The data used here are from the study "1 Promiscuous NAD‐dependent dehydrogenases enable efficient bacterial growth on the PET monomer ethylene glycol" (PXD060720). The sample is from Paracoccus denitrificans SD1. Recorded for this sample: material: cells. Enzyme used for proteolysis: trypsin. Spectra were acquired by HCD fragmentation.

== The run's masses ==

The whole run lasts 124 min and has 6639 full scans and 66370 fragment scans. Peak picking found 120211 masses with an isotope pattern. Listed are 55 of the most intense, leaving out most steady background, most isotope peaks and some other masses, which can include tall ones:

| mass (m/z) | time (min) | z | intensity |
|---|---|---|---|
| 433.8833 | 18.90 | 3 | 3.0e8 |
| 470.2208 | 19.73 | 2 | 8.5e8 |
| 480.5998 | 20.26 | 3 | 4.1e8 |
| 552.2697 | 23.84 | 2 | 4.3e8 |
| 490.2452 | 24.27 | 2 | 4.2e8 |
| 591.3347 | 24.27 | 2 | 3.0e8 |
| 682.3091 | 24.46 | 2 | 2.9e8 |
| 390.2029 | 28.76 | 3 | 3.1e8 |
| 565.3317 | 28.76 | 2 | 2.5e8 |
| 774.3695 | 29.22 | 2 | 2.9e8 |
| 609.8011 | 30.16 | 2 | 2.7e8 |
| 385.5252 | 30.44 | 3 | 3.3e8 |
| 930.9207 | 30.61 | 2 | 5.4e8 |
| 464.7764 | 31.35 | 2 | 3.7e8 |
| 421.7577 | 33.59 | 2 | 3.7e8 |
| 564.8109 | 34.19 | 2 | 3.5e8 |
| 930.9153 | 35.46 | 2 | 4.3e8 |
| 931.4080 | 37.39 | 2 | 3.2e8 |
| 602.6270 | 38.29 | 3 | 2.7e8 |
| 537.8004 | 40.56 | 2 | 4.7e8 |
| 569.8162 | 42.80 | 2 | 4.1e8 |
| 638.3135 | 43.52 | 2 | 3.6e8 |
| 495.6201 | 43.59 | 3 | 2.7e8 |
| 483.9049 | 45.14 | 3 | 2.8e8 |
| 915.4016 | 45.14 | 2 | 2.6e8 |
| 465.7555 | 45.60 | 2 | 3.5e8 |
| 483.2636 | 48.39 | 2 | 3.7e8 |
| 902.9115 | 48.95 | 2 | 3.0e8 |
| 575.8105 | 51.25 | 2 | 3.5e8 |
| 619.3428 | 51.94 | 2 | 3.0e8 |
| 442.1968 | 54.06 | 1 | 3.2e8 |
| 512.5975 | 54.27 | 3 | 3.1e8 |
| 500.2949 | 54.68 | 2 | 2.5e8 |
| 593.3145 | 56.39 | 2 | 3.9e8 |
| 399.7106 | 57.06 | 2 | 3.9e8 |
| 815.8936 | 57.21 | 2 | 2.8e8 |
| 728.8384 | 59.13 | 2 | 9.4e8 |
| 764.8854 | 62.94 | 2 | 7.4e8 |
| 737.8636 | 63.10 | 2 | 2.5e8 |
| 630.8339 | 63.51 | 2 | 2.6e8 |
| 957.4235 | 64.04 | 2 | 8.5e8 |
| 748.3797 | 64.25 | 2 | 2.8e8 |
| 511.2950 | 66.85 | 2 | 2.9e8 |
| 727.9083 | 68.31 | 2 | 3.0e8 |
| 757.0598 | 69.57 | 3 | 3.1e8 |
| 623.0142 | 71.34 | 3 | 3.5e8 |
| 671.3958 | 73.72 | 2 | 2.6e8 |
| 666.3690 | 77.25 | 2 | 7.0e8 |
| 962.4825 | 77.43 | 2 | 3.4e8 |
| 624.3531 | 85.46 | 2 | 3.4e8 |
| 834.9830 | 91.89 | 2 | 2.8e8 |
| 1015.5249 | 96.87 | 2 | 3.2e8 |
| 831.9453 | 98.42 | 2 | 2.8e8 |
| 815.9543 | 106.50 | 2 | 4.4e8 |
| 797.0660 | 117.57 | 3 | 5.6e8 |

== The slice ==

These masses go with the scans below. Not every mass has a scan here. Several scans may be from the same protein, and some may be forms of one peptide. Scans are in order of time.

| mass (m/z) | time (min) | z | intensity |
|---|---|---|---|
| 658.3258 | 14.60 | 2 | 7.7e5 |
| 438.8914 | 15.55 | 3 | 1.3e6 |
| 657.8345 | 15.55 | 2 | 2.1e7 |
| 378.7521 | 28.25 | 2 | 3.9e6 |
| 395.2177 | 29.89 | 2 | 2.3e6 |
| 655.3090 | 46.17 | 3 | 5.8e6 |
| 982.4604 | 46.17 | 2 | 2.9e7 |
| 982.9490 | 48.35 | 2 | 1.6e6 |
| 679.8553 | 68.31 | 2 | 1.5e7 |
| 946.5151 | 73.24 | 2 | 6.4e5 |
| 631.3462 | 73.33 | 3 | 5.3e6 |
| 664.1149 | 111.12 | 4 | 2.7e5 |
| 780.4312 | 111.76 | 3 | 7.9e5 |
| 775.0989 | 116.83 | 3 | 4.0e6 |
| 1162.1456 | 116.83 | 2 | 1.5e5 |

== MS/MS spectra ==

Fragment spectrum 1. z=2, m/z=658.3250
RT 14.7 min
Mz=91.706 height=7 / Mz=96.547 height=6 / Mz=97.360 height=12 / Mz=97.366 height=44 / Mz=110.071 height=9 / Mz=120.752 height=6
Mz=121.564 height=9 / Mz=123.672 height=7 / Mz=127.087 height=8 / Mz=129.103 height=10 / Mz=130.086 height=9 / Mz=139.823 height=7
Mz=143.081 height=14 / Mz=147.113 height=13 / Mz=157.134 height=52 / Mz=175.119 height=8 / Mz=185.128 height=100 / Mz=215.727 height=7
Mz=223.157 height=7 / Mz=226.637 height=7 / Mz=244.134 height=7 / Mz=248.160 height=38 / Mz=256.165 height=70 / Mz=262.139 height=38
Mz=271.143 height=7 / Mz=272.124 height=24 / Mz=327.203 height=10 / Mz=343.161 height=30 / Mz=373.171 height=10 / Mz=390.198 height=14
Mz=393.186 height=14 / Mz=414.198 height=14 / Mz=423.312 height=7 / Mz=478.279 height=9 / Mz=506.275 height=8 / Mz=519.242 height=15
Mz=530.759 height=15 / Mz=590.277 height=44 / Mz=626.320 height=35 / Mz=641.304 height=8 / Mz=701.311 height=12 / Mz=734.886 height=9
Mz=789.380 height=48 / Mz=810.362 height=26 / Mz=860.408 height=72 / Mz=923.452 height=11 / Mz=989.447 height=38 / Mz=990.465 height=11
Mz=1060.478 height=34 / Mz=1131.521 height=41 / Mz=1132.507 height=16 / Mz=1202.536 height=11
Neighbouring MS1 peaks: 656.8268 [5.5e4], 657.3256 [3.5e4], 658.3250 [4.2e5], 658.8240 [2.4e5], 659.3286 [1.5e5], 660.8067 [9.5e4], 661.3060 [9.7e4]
Putative IDs:
- IAAAEAAQAEQN(deam)K (prob. 0.99)
Peak annotations: 129.103 = y1-H2O | 130.086 = y1-NH3 | 143.081 = int. AA | 147.113 = y1 | 157.134 = a2 | 185.128 = b2 | 256.165 = b3 | 262.139 = y2 | 272.124 = int. AAE | 327.203 = b4 | 343.161 = int. AAAE | 373.171 = y3-NH3 | 390.198 = y3 | 519.242 = y4 | 590.277 = y5 | 701.311 = y6-NH3 | 789.380 = y7 | 860.408 = y8 | 989.447 = y9 | 1060.478 = y10 | 1131.521 = y11

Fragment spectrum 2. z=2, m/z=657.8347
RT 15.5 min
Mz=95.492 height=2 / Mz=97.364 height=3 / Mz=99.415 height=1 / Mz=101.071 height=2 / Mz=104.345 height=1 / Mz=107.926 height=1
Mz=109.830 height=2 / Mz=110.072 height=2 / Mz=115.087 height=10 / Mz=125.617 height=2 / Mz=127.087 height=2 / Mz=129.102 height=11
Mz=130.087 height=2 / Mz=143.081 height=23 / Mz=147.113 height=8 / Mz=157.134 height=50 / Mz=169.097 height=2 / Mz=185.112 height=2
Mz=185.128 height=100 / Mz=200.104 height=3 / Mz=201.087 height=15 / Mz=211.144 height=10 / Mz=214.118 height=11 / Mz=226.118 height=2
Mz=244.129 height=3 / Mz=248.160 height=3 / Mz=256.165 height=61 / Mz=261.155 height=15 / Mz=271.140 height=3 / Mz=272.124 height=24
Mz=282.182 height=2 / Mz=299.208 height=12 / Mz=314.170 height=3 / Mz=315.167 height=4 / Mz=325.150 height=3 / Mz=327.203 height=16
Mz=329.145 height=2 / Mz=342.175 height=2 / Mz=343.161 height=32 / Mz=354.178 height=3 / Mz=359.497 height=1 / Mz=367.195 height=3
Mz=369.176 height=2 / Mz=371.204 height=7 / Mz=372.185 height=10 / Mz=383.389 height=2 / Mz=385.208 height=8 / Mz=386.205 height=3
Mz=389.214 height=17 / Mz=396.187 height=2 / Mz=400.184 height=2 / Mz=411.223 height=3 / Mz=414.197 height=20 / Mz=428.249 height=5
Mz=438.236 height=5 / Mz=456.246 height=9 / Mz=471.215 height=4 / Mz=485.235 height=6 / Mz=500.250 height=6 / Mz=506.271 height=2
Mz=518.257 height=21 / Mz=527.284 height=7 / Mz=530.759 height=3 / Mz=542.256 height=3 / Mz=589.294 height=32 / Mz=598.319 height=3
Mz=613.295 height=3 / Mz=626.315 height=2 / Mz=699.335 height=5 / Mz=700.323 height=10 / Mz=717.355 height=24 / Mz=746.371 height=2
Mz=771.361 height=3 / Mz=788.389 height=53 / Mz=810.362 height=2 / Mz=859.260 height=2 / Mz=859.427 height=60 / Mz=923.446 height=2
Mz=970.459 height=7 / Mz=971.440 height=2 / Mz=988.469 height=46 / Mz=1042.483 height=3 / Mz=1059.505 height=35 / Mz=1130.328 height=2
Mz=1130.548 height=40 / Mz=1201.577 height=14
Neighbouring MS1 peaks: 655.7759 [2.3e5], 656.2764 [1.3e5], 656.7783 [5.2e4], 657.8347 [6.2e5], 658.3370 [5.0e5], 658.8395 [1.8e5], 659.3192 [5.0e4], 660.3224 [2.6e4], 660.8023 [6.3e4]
Compared with scan 1, the neutral mass is about 0.98 Da lighter. Recurring here: scan 1's b2, b3, b4 and y1. Moved by the same mass: that scan's y2 to 261.155, y3 to 389.214, y4 to 518.257, y5 to 589.294, y7 to 788.389.
Putative IDs:
- IAAAEAAQAEQNK (prob. 0.99)
Peak annotations: 101.071 = Q immonium | 115.087 = int. AA-CO | 129.102 = y1-H2O | 130.087 = y1-NH3 | 143.081 = int. AA | 147.113 = y1 | 157.134 = a2 | 185.128 = b2 | 200.104 = int. AQ | 201.087 = int. AE | 214.118 = int. AAA | 244.129 = y2-NH3 | 256.165 = b3 | 261.155 = y2 | 271.140 = int. AAQ | 272.124 = int. AAE | 299.208 = a4 | 327.203 = b4 | 329.145 = int. QAE | 342.175 = int. AAQA | 343.161 = int. AAAE | 371.204 = y3-H2O | 372.185 = y3-NH3 | 389.214 = y3 | 400.184 = int. EAAQ | 428.249 = a5 | 438.236 = b5-H2O | 456.246 = b5 | 500.250 = y4-H2O | 518.257 = y4 | 527.284 = b6 | 589.294 = y5 | 598.319 = b7 | 699.335 = y6-H2O | 700.323 = y6-NH3 | 717.355 = y6 | 771.361 = y7-NH3 | 788.389 = y7 | 859.427 = y8 | 970.459 = y9-H2O | 971.440 = y9-NH3 | 988.469 = y9 | 1042.483 = y10-NH3 | 1059.505 = y10 | 1130.548 = y11 | 1201.577 = y12

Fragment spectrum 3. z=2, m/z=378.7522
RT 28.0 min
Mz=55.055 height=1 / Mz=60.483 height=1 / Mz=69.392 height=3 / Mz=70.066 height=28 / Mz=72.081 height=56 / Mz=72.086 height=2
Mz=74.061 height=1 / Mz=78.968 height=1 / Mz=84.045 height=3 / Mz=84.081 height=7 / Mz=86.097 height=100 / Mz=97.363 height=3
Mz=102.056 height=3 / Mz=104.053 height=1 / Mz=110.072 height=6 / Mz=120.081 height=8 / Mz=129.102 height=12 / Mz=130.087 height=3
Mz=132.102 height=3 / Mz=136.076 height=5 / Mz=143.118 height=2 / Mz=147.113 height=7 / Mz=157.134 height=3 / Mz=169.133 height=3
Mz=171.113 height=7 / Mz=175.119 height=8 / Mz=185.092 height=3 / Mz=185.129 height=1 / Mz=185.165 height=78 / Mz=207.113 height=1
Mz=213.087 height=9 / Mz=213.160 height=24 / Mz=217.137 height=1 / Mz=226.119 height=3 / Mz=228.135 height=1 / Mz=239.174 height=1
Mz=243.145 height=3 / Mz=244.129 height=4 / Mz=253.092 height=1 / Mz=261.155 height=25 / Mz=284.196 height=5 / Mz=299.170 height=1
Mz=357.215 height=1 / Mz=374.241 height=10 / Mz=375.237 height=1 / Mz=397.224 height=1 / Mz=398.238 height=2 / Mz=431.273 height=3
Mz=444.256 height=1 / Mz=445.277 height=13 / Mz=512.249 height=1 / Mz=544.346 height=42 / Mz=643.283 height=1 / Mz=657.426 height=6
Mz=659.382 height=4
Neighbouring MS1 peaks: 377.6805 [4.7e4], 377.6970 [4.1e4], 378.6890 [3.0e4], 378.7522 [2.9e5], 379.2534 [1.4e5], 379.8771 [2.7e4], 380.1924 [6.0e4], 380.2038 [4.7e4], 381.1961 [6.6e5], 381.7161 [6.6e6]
Putative IDs:
- VIVAINK (prob. 0.99)
Peak annotations: 72.081 = V immonium | 84.081 = K-NH3 immonium | 86.097 = L/I immonium | 129.102 = y1-H2O | 130.087 = y1-NH3 | 143.118 = int. VA-CO | 147.113 = y1 | 157.134 = int. AI-CO | 171.113 = int. VA | 185.129 = int. AI | 185.165 = a2 | 213.160 = b2 | 228.135 = int. IN | 243.145 = y2-H2O | 244.129 = y2-NH3 | 261.155 = y2 | 284.196 = int. IVA | 299.170 = int. AIN | 357.215 = y3-NH3 | 374.241 = y3 | 398.238 = int. VAIN | 445.277 = y4 | 544.346 = y5 | 657.426 = y6

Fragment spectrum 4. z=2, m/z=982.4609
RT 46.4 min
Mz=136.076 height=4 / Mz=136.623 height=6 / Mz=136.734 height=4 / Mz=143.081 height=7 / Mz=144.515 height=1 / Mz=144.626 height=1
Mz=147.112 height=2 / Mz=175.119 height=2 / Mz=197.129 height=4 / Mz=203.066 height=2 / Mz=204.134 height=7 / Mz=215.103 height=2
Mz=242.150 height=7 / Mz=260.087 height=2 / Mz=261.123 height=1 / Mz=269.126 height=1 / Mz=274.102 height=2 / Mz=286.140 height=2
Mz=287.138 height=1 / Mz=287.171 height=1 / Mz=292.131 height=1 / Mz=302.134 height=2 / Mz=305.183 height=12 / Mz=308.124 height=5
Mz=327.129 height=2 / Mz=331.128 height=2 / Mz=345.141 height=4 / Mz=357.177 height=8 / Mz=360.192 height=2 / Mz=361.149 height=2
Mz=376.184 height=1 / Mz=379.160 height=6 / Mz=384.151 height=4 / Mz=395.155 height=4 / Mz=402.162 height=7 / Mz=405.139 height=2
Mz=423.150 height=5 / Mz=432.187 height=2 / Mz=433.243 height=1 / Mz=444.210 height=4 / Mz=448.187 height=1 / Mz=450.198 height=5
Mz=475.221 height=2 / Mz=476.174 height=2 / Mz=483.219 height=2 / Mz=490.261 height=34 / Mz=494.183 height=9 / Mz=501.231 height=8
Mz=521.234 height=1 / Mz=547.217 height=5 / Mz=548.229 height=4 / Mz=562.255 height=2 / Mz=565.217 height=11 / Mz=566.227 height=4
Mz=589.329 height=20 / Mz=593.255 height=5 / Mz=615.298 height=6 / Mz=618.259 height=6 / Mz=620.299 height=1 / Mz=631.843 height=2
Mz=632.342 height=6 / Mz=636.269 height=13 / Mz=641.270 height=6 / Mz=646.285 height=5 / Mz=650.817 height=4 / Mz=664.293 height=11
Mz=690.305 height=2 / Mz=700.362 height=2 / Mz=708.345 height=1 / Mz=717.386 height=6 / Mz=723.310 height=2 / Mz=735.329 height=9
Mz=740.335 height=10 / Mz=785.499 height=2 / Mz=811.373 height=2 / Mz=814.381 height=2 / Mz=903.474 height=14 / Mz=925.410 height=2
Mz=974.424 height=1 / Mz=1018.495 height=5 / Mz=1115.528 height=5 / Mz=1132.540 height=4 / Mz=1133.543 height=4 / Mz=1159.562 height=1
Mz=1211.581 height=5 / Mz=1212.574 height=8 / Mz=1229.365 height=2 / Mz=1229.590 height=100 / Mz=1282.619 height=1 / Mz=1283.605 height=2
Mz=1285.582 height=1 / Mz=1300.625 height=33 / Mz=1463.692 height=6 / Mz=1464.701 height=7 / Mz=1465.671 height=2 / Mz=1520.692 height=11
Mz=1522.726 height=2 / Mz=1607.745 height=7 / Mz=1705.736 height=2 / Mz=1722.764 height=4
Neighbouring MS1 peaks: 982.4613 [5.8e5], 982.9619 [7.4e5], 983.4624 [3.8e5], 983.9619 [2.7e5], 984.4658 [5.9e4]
Putative IDs:
- AAVDSGYAPNDWQVGQTGK (prob. 0.99)
Peak annotations: 136.076 = Y immonium | 143.081 = b2 | 147.112 = y1 | 203.066 = int. DS | 204.134 = y2 | 215.103 = int. VD | 242.150 = b3 | 260.087 = int. DSG | 286.140 = int. AVD | 287.171 = y3-H2O | 292.131 = int. GYA | 302.134 = int. VDS | 305.183 = y3 | 308.124 = int. SGY | 327.129 = int. PND | 357.177 = b4 | 379.160 = int. SGYA | 423.150 = int. DSGY | 433.243 = y4 | 444.210 = b5 | 483.219 = b6-H2O | 490.261 = y5 | 501.231 = b6 | 589.329 = y6 | 615.298 = y11^2+ | 641.270 = int. PNDWQ | 646.285 = b7-H2O | 650.817 = y12^2+ | 664.293 = b7 | 700.362 = y7-NH3 | 717.386 = y7 | 735.329 = b8 | 740.335 = int. PNDWQV | 903.474 = y8 | 1018.495 = y9 | 1132.540 = y10 | 1133.543 = y10 13C | 1211.581 = y11-H2O | 1212.574 = y11-NH3 | 1229.590 = y11 | 1282.619 = y12-H2O | 1283.605 = y12-NH3 | 1300.625 = y12 | 1463.692 = y13 | 1464.701 = y13 13C | 1607.745 = y15 | 1705.736 = y16-NH3 | 1722.764 = y16

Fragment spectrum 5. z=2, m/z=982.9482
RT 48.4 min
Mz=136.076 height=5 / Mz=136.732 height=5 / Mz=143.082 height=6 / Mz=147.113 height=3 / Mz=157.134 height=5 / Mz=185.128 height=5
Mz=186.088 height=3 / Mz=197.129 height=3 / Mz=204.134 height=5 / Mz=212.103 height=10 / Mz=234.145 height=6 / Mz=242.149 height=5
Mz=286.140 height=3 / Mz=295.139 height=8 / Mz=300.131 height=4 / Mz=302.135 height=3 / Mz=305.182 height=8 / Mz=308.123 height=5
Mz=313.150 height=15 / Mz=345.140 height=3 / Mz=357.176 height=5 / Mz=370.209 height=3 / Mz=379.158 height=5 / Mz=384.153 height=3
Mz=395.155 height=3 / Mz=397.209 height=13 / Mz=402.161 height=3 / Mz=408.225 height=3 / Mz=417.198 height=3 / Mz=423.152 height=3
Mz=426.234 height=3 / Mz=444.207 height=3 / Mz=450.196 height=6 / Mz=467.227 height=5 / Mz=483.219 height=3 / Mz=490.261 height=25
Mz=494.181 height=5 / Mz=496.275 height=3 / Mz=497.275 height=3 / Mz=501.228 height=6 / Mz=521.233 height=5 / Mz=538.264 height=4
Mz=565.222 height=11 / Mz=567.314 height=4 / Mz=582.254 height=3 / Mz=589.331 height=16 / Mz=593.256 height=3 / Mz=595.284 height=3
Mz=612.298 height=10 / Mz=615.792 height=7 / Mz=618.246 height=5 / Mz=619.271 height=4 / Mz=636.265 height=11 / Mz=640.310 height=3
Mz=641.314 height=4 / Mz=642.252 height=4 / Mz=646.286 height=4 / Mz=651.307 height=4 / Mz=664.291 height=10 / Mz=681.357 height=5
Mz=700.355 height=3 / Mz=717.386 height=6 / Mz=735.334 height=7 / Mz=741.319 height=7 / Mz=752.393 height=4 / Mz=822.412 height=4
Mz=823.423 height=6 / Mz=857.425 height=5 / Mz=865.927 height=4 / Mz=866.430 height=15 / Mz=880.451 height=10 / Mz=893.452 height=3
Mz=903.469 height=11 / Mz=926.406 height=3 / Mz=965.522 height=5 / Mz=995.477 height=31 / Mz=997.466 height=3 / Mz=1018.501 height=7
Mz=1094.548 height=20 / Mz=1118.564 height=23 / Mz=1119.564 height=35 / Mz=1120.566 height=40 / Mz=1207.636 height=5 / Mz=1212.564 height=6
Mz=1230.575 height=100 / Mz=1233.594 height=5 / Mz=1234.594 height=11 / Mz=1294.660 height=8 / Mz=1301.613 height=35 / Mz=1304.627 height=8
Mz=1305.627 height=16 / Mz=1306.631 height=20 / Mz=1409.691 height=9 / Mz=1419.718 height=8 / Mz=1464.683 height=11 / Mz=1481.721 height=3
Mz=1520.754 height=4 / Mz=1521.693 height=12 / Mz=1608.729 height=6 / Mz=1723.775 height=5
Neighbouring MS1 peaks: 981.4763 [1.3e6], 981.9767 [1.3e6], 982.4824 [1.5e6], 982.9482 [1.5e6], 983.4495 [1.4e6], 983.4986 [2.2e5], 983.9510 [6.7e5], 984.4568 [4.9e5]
Against scan 4, the neutral mass is about 0.97 Da heavier. Recurring here: that scan's y1, y2, y3, y5, y6, y7, y8 and y9. Shifted by that mass, divided by the ion's charge: that scan's y11 to 1230.575, y11^2+ to 615.792, y12 to 1301.613, y12^2+ to 651.307, y13 to 1464.683.
Putative IDs:
- AAVDSGYAPN(deam)DWQVGQTGK (prob. 0.98)
Peak annotations: 136.076 = Y immonium | 143.082 = b2 | 147.113 = y1 | 204.134 = y2 | 242.149 = b3 | 286.140 = int. AVD | 302.135 = int. VDS | 305.182 = y3 | 308.123 = int. SGY | 357.176 = b4 | 379.158 = int. SGYA | 423.152 = int. DSGY | 444.207 = b5 | 483.219 = b6-H2O | 490.261 = y5 | 501.228 = b6 | 589.331 = y6 | 615.792 = y11^2+ | 642.252 = int. PN(deam)DWQ | 646.286 = b7-H2O | 651.307 = y12^2+ | 664.291 = b7 | 700.355 = y7-NH3 | 717.386 = y7 | 735.334 = b8 | 741.319 = int. PN(deam)DWQV | 903.469 = y8 | 1018.501 = y9 | 1212.564 = y11-H2O | 1230.575 = y11 | 1301.613 = y12 | 1464.683 = y13 | 1521.693 = y14 | 1608.729 = y15 | 1723.775 = y16

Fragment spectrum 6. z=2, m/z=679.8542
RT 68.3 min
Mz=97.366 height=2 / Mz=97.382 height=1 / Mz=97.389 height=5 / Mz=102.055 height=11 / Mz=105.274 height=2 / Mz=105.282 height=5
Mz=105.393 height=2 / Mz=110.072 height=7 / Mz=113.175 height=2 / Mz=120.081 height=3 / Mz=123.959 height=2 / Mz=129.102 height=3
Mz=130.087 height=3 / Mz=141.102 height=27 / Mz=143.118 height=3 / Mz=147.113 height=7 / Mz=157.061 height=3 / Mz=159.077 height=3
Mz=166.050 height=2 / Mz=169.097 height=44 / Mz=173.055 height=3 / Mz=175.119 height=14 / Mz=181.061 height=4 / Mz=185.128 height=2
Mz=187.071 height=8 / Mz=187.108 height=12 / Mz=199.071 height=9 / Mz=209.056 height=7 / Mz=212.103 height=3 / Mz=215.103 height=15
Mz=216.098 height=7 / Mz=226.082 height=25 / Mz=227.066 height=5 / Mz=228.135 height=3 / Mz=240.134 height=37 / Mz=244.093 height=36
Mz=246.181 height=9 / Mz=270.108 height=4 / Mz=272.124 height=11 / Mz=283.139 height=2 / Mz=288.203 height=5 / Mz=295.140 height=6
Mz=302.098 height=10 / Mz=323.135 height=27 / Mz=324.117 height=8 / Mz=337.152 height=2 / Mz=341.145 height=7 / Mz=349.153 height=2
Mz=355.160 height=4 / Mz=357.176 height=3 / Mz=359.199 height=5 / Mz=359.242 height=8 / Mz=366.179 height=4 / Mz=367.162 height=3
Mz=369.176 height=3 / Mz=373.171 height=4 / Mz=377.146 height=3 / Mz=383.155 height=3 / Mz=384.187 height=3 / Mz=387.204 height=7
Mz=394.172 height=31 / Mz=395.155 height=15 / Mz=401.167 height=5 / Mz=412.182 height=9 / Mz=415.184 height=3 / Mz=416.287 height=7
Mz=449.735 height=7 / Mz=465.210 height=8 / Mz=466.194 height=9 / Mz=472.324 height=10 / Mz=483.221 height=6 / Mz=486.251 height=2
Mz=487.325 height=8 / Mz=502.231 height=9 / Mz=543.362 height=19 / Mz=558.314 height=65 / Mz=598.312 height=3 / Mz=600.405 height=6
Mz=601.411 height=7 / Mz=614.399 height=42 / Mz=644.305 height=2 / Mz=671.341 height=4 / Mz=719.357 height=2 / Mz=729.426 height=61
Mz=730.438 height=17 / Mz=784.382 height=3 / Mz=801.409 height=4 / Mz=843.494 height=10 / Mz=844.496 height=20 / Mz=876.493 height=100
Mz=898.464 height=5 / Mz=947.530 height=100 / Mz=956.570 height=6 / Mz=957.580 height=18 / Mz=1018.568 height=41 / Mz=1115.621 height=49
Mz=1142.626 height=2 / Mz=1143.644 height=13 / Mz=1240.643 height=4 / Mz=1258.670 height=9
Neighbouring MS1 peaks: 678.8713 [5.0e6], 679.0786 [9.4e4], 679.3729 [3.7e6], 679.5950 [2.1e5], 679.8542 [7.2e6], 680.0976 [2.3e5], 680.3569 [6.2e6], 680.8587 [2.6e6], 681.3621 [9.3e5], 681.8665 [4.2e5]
Putative IDs:
- ENPAAFDAALALR (prob. 0.99)
Peak annotations: 102.055 = a1 | 120.081 = F immonium | 141.102 = int. PA-CO | 159.077 = int. DA-CO | 169.097 = int. PA | 175.119 = y1 | 185.128 = int. AL | 187.071 = int. DA | 212.103 = int. NP | 216.098 = a2 | 226.082 = b2-H2O | 227.066 = b2-NH3 | 240.134 = int. PAA | 244.093 = b2 | 283.139 = int. NPA | 288.203 = y2 | 323.135 = b3-H2O | 324.117 = b3-NH3 | 341.145 = b3 | 359.242 = y3 | 384.187 = a4 | 387.204 = int. PAAF | 394.172 = b4-H2O | 395.155 = b4-NH3 | 412.182 = b4 | 465.210 = b5-H2O | 466.194 = b5-NH3 | 472.324 = y4 | 483.221 = b5 | 502.231 = int. PAAFD | 543.362 = y5 | 558.314 = y11^2+ | 614.399 = y6 | 671.341 = precursor-NH3^2+ | 729.426 = y7 | 876.493 = y8 | 947.530 = y9 | 1018.568 = y10 | 1115.621 = y11
Probably co-isolated: VDGELNEIAGIVK (2+, m/z 678.87): 147.113 = y1 | 215.103 = b2 | 246.181 = y2 | 272.124 = b3 | 401.167 = b4 | 416.287 = y4 | 487.325 = y5 | 600.405 = y6 | 843.494 = y8

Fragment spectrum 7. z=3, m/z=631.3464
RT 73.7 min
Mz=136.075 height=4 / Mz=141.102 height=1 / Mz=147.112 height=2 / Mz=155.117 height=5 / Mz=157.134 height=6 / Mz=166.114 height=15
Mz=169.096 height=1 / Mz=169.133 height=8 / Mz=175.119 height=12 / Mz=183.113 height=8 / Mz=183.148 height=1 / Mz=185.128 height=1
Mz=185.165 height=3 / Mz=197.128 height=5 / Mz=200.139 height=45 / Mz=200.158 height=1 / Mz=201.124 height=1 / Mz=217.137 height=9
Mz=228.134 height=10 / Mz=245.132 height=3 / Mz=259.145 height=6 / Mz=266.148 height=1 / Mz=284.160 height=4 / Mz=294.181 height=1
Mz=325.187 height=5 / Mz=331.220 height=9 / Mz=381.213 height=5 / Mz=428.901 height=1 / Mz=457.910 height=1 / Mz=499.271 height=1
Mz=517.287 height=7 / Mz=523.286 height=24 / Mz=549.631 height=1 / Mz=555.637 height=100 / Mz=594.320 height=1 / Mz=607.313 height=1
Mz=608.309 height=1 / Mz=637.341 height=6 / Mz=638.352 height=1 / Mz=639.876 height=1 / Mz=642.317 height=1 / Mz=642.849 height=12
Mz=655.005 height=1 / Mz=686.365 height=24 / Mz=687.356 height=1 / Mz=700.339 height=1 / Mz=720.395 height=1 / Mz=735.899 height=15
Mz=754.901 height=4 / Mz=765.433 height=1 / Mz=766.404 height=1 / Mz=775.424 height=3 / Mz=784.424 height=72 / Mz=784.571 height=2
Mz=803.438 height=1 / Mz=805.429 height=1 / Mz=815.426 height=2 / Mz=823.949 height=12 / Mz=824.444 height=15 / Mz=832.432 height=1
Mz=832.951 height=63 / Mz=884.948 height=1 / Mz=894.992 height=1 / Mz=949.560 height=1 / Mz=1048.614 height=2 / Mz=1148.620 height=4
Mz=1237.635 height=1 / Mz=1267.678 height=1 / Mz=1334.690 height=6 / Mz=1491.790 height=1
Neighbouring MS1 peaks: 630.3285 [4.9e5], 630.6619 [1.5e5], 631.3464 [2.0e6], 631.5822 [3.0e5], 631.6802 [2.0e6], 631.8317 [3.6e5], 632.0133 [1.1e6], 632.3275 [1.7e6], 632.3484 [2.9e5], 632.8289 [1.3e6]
Putative IDs:
- NLPPVSPEILSLDADRR (prob. 0.99)
Peak annotations: 166.114 = y2^2+ | 169.133 = int. PV-CO | 175.119 = y1 | 183.113 = int. LS-H2O | 197.128 = int. PV | 200.139 = a2 | 201.124 = int. LS | 228.134 = b2 | 259.145 = y4^2+ | 266.148 = int. PVS-H2O | 284.160 = int. PVS | 294.181 = int. PPV | 325.187 = b3 | 331.220 = y2 | 381.213 = int. PPVS | 499.271 = y4-H2O | 517.287 = y4 | 523.286 = y14^3+ | 555.637 = y15^3+ | 594.320 = y10^2+ | 642.849 = y11^2+ | 686.365 = y12^2+ | 735.899 = y13^2+ | 775.424 = y14-H2O^2+ | 784.424 = y14^2+ | 823.949 = y15-H2O^2+ | 824.444 = y15-NH3^2+ | 832.432 = y7 | 832.951 = y15^2+

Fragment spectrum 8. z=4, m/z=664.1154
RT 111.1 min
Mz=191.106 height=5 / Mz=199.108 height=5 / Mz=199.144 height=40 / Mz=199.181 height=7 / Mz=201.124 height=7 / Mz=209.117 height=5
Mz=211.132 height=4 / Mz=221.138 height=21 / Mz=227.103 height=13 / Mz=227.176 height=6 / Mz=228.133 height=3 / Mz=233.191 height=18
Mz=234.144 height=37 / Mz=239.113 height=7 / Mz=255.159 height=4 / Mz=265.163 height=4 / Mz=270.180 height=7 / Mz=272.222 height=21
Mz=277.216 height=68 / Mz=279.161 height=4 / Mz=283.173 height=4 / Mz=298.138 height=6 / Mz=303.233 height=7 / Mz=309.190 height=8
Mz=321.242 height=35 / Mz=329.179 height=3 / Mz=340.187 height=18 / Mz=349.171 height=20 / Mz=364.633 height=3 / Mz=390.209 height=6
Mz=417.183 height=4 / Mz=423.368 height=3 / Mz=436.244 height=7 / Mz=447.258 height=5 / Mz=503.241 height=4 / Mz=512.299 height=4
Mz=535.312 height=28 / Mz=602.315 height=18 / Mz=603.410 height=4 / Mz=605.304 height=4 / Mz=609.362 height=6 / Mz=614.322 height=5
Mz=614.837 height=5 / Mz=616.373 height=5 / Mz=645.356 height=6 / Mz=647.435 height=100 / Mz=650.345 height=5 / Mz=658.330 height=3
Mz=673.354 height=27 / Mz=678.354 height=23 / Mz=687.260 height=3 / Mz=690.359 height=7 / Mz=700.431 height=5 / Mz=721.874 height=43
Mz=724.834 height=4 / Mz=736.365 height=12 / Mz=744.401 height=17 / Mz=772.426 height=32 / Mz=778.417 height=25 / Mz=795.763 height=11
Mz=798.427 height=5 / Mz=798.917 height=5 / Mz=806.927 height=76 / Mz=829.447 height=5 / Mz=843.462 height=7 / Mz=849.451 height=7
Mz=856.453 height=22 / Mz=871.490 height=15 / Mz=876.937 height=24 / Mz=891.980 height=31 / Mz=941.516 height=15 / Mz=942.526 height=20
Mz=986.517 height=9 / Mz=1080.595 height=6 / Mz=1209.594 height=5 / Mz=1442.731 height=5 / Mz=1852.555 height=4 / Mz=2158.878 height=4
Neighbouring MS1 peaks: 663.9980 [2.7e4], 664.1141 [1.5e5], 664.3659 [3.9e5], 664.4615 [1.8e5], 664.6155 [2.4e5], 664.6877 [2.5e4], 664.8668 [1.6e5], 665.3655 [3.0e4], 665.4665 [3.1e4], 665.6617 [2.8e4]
Putative IDs:
- VVAPELYVAVGISGAIQHLAGMKDSK (prob. 0.99)
Peak annotations: 199.108 = int. PE-CO | 199.144 = b2 | 201.124 = int. IS | 227.103 = int. PE | 228.133 = int. AVG | 234.144 = y2 | 270.180 = b3 | 298.138 = int. APE | 329.179 = int. ISGA | 340.187 = int. PEL | 349.171 = y3 | 447.258 = int. LYVA | 602.315 = int. PELYV | 609.362 = b6 | 614.322 = y11^2+ | 673.354 = int. PELYVA | 678.354 = y13^2+ | 721.874 = y14^2+ | 736.365 = y7 | 772.426 = b7 | 778.417 = y15^2+ | 806.927 = y16^2+ | 849.451 = y8 | 856.453 = y17^2+ | 871.490 = b8 | 891.980 = y18^2+ | 941.516 = y19^2+ | 942.526 = b9 | 986.517 = y9 | 1080.595 = b11-H2O | 1442.731 = y14

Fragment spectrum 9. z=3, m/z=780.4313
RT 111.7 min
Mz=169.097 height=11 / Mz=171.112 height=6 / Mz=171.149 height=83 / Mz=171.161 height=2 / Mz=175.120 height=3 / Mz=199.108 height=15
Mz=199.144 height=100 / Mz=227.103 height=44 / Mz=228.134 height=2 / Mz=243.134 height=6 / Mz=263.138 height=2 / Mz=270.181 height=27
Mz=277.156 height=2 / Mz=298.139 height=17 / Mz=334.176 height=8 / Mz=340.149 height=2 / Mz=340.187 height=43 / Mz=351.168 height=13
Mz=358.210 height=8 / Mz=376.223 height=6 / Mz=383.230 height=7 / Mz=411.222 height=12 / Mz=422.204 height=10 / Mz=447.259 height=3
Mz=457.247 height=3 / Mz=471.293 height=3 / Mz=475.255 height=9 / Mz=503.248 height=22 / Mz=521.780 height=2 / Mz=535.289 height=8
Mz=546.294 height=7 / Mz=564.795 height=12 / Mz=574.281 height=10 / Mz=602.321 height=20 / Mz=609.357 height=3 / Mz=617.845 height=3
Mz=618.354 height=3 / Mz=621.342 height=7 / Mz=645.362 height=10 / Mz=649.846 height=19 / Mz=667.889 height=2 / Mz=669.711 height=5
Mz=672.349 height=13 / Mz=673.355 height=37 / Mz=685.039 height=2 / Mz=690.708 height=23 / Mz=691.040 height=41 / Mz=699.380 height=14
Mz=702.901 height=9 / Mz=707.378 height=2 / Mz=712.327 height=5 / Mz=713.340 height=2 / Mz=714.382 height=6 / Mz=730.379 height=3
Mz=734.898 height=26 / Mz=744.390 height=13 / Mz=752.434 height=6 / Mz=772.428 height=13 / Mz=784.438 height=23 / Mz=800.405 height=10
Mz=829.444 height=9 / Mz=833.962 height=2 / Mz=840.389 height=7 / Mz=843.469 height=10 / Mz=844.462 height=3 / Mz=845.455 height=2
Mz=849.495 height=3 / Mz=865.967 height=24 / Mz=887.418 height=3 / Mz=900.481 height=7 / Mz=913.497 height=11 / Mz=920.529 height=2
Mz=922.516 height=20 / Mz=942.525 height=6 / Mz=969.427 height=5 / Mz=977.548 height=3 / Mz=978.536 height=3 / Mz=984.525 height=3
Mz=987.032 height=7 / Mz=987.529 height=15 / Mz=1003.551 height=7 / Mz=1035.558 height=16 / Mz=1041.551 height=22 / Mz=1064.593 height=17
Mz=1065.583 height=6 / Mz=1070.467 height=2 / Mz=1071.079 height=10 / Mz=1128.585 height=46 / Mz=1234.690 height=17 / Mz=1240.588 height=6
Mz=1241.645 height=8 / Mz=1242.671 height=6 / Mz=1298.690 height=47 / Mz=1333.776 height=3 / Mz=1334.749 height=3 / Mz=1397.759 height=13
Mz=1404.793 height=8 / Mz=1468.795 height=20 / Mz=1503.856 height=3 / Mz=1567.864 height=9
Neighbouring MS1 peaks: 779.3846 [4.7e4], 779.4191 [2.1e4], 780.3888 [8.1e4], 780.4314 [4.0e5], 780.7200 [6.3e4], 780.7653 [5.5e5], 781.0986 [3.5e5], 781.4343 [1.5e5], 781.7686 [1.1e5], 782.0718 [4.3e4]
Against scan 8, this peptide measures about 314.16 Da lighter. The peaks in common include scan 8's b2, b3, b6, b7 and b9. Moved by the same mass, divided by the ion's charge: scan 8's y7 to 422.204 (y4 here), y8 to 535.289 (y5 here), y9 to 672.349 (y6 here), y11^2+ to 457.247 (y8^2+ here), y14 to 1128.585 (y11 here).
Putative IDs:
- VVAPELYVAVGISGAIQHLAGM(ox)K (prob. 0.99)
Peak annotations: 169.097 = int. AP | 171.112 = int. VA | 171.149 = a2 | 199.108 = int. PE-CO | 199.144 = b2 | 227.103 = int. PE | 228.134 = int. AVG | 243.134 = int. EL | 263.138 = int. YV | 270.181 = b3 | 277.156 = int. LY | 298.139 = int. APE | 334.176 = int. YVA | 340.187 = int. PEL | 351.168 = y3 | 358.210 = y4-CH4SO | 376.223 = int. LYV | 411.222 = int. APEL | 422.204 = y4 | 447.259 = int. LYVA | 457.247 = y8^2+ | 471.293 = y5-CH4SO | 503.248 = int. PELY | 535.289 = y5 | 564.795 = y11^2+ | 602.321 = int. PELYV | 609.357 = b6 | 617.845 = y13-CH4SO^2+ | 621.342 = y12^2+ | 649.846 = y13^2+ | 672.349 = y6 | 673.355 = int. PELYVA | 690.708 = y20^3+ | 691.040 = y20^3+ 13C | 699.380 = y14^2+ | 702.901 = y15-CH4SO^2+ | 714.382 = y21^3+ | 734.898 = y15^2+ | 752.434 = y16-CH4SO^2+ | 772.428 = b7 | 784.438 = y16^2+ | 800.405 = y7 | 833.962 = y17-CH4SO^2+ | 849.495 = y8-CH4SO | 865.967 = y17^2+ | 913.497 = y8 | 920.529 = y9-CH4SO | 922.516 = y18^2+ | 942.525 = b9 | 977.548 = y10-CH4SO | 984.525 = y9 | 987.032 = y19^2+ | 987.529 = y19^2+ 13C | 1003.551 = y20-CH4SO^2+ | 1035.558 = y20^2+ | 1041.551 = y10 | 1071.079 = y21^2+ | 1128.585 = y11 | 1234.690 = y13-CH4SO | 1241.645 = y12 | 1298.690 = y13 | 1397.759 = y14 | 1404.793 = y15-CH4SO | 1468.795 = y15 | 1503.856 = y16-CH4SO | 1567.864 = y16
Probably co-isolated: WTDELLELVGLTEQAESYSR (3+, m/z 780.38): 175.120 = y1 | 712.327 = y6 | 840.389 = y7 | 887.418 = b7 | 969.427 = y8 | 1240.588 = y11

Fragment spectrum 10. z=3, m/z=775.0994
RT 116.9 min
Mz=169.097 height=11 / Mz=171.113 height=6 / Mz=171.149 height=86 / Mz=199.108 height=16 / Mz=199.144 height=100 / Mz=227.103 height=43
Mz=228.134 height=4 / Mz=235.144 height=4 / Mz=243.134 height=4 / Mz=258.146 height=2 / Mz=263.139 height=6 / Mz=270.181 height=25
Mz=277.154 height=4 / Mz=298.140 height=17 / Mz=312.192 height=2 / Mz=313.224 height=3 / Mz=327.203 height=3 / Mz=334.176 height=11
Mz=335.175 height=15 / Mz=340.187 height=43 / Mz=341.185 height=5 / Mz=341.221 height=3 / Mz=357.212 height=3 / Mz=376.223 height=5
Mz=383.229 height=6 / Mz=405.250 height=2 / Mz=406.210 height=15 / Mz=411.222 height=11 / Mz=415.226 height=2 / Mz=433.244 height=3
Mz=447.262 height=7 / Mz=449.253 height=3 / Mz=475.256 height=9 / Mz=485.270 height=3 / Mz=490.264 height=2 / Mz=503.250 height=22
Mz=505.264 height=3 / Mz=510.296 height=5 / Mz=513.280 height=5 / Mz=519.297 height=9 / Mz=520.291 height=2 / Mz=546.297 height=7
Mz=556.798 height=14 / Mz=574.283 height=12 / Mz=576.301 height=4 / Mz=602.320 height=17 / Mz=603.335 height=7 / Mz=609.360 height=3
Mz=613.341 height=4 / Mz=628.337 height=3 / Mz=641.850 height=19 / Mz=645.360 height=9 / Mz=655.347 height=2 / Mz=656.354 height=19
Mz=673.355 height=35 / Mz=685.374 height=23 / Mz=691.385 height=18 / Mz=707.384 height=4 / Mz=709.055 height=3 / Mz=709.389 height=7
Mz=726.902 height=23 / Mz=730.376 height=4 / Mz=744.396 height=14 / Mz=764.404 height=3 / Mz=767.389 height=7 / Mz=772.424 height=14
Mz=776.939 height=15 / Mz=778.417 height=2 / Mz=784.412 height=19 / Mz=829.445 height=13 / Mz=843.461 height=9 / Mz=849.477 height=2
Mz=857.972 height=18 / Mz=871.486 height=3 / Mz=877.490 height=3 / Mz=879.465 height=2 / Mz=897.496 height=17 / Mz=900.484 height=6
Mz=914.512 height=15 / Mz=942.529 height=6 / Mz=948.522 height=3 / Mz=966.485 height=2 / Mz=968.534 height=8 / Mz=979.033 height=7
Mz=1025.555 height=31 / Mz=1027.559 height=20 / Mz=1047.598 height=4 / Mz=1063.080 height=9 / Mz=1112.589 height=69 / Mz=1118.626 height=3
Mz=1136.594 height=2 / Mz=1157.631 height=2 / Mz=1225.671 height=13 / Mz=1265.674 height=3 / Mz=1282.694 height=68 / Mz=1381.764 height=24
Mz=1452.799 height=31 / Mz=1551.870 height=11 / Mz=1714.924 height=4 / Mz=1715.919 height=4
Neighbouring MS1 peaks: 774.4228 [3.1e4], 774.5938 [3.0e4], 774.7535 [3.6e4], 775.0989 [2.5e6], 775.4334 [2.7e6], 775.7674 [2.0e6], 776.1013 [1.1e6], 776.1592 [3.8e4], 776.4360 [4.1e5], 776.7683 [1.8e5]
Compared with scan 9, this peptide measures about 16.00 Da lighter. The peaks in common include that scan's b2, b3, b6, b7 and b9. Shifted by that mass: that scan's y3 to 335.175, y4 to 406.210, y5 to 519.297, y6 to 656.354, y7 to 784.412.
Putative IDs:
- VVAPELYVAVGISGAIQHLAGMK (prob. 0.99)
Peak annotations: 169.097 = int. AP | 171.113 = int. VA | 171.149 = a2 | 199.108 = int. PE-CO | 199.144 = b2 | 227.103 = int. PE | 228.134 = int. AVG | 235.144 = int. YV-CO | 243.134 = int. EL | 258.146 = int. GIS | 263.139 = int. YV | 270.181 = b3 | 277.154 = int. LY | 298.140 = int. APE | 327.203 = int. VAVG | 334.176 = int. YVA | 335.175 = y3 | 340.187 = int. PEL | 341.221 = int. AVGI | 357.212 = int. VGIS | 376.223 = int. LYV | 406.210 = y4 | 411.222 = int. APEL | 433.244 = int. YVAV | 447.262 = int. LYVA | 449.253 = y8^2+ | 503.250 = int. PELY | 505.264 = int. ELYV | 513.280 = y10^2+ | 519.297 = y5 | 556.798 = y11^2+ | 602.320 = int. PELYV | 609.360 = b6 | 613.341 = y12^2+ | 641.850 = y13^2+ | 656.354 = y6 | 673.355 = int. PELYVA | 685.374 = y20^3+ | 691.385 = y14^2+ | 709.055 = y21^3+ | 726.902 = y15^2+ | 767.389 = y7-NH3 | 772.424 = b7 | 784.412 = y7 | 857.972 = y17^2+ | 871.486 = b8 | 897.496 = y8 | 914.512 = y18^2+ | 942.529 = b9 | 968.534 = y9 | 979.033 = y19^2+ | 1025.555 = y10 | 1027.559 = y20^2+ | 1063.080 = y21^2+ | 1112.589 = y11 | 1225.671 = y12 | 1265.674 = y13-NH3 | 1282.694 = y13 | 1381.764 = y14 | 1452.799 = y15 | 1551.870 = y16 | 1714.924 = y17 | 1715.919 = y17 13C

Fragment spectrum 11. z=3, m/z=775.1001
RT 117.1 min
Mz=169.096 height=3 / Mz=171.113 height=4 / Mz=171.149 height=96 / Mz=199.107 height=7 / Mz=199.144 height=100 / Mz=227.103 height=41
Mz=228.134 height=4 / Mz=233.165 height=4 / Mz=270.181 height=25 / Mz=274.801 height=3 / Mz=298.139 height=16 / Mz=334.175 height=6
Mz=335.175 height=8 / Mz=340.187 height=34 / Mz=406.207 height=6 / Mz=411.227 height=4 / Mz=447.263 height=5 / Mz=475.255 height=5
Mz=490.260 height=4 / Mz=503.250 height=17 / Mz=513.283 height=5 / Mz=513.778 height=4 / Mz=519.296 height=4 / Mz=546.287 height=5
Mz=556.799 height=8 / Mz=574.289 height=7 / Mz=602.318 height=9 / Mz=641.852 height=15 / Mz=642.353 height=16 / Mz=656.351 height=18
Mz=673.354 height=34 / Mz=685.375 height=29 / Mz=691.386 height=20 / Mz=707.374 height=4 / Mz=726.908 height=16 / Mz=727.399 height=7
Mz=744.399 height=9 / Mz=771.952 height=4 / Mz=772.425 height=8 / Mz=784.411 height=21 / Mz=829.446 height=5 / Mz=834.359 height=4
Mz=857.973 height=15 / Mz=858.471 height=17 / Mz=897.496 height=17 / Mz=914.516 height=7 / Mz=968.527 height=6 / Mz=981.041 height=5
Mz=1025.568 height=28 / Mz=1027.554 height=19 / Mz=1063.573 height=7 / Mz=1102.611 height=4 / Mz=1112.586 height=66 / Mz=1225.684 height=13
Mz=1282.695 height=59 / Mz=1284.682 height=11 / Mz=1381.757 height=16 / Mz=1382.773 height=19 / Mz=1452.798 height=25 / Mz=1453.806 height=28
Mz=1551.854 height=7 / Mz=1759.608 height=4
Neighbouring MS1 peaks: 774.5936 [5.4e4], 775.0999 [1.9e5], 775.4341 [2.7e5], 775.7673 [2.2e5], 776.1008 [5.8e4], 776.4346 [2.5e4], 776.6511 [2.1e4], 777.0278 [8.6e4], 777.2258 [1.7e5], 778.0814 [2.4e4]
The same precursor as scan 10 and at about the same time. The peaks in common include that scan's y14^2+, y15, y15^2+, y16, y17^2+, y18^2+, y20^2+ and y20^3+.
Putative IDs:
- VVAPELYVAVGISGAIQHLAGMK (prob. 0.99)
Peak annotations: 169.096 = int. AP | 171.113 = int. VA | 171.149 = a2 | 199.107 = int. PE-CO | 199.144 = b2 | 227.103 = int. PE | 228.134 = int. AVG | 270.181 = b3 | 298.139 = int. APE | 334.175 = int. YVA | 335.175 = y3 | 340.187 = int. PEL | 406.207 = y4 | 411.227 = int. APEL | 447.263 = int. LYVA | 503.250 = int. PELY | 513.283 = y10^2+ | 519.296 = y5 | 556.799 = y11^2+ | 602.318 = int. PELYV | 641.852 = y13^2+ | 642.353 = y13^2+ 13C | 656.351 = y6 | 673.354 = int. PELYVA | 685.375 = y20^3+ | 691.386 = y14^2+ | 726.908 = y15^2+ | 772.425 = b7 | 784.411 = y7 | 857.973 = y17^2+ | 858.471 = y17^2+ 13C | 897.496 = y8 | 914.516 = y18^2+ | 968.527 = y9 | 1025.568 = y10 | 1027.554 = y20^2+ | 1112.586 = y11 | 1225.684 = y12 | 1282.695 = y13 | 1381.757 = y14 | 1452.798 = y15 | 1453.806 = y15 13C | 1551.854 = y16

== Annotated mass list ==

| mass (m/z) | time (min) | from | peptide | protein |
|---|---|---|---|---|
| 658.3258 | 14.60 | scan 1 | IAAAEAAQAEQN(deam)K | serS |
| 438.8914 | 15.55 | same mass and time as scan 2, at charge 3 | IAAAEAAQAEQNK | serS |
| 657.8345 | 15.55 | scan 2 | IAAAEAAQAEQNK | serS |
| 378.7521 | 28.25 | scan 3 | VIVAINK | etfA |
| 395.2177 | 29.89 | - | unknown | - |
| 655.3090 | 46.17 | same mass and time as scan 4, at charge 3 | AAVDSGYAPNDWQVGQTGK | etfA |
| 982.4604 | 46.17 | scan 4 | AAVDSGYAPNDWQVGQTGK | etfA |
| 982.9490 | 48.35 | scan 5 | AAVDSGYAPN(deam)DWQVGQTGK | etfA |
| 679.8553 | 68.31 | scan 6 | ENPAAFDAALALR | serS |
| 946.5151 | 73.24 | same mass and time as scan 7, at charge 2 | NLPPVSPEILSLDADRR | serS |
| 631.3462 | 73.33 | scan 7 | NLPPVSPEILSLDADRR | serS |
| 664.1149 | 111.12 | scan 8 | VVAPELYVAVGISGAIQHLAGMKDSK | etfA |
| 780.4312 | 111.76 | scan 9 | VVAPELYVAVGISGAIQHLAGM(ox)K | etfA |
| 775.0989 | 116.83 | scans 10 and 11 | VVAPELYVAVGISGAIQHLAGMK | etfA |
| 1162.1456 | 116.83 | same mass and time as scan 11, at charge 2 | VVAPELYVAVGISGAIQHLAGMK | etfA |

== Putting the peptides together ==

- Scans 1, 2, 6 and 7: 3 peptides of Serine--tRNA ligase (serS, A1B4S2). These scans cover residues 9-38 and 41-53 of its 430 residues.
- Scans 3, 4, 5, 8, 9, 10 and 11: 4 peptides of Electron transfer flavoprotein subunit alpha (etfA, P38974). These scans cover residues 228-279 of its 308 residues.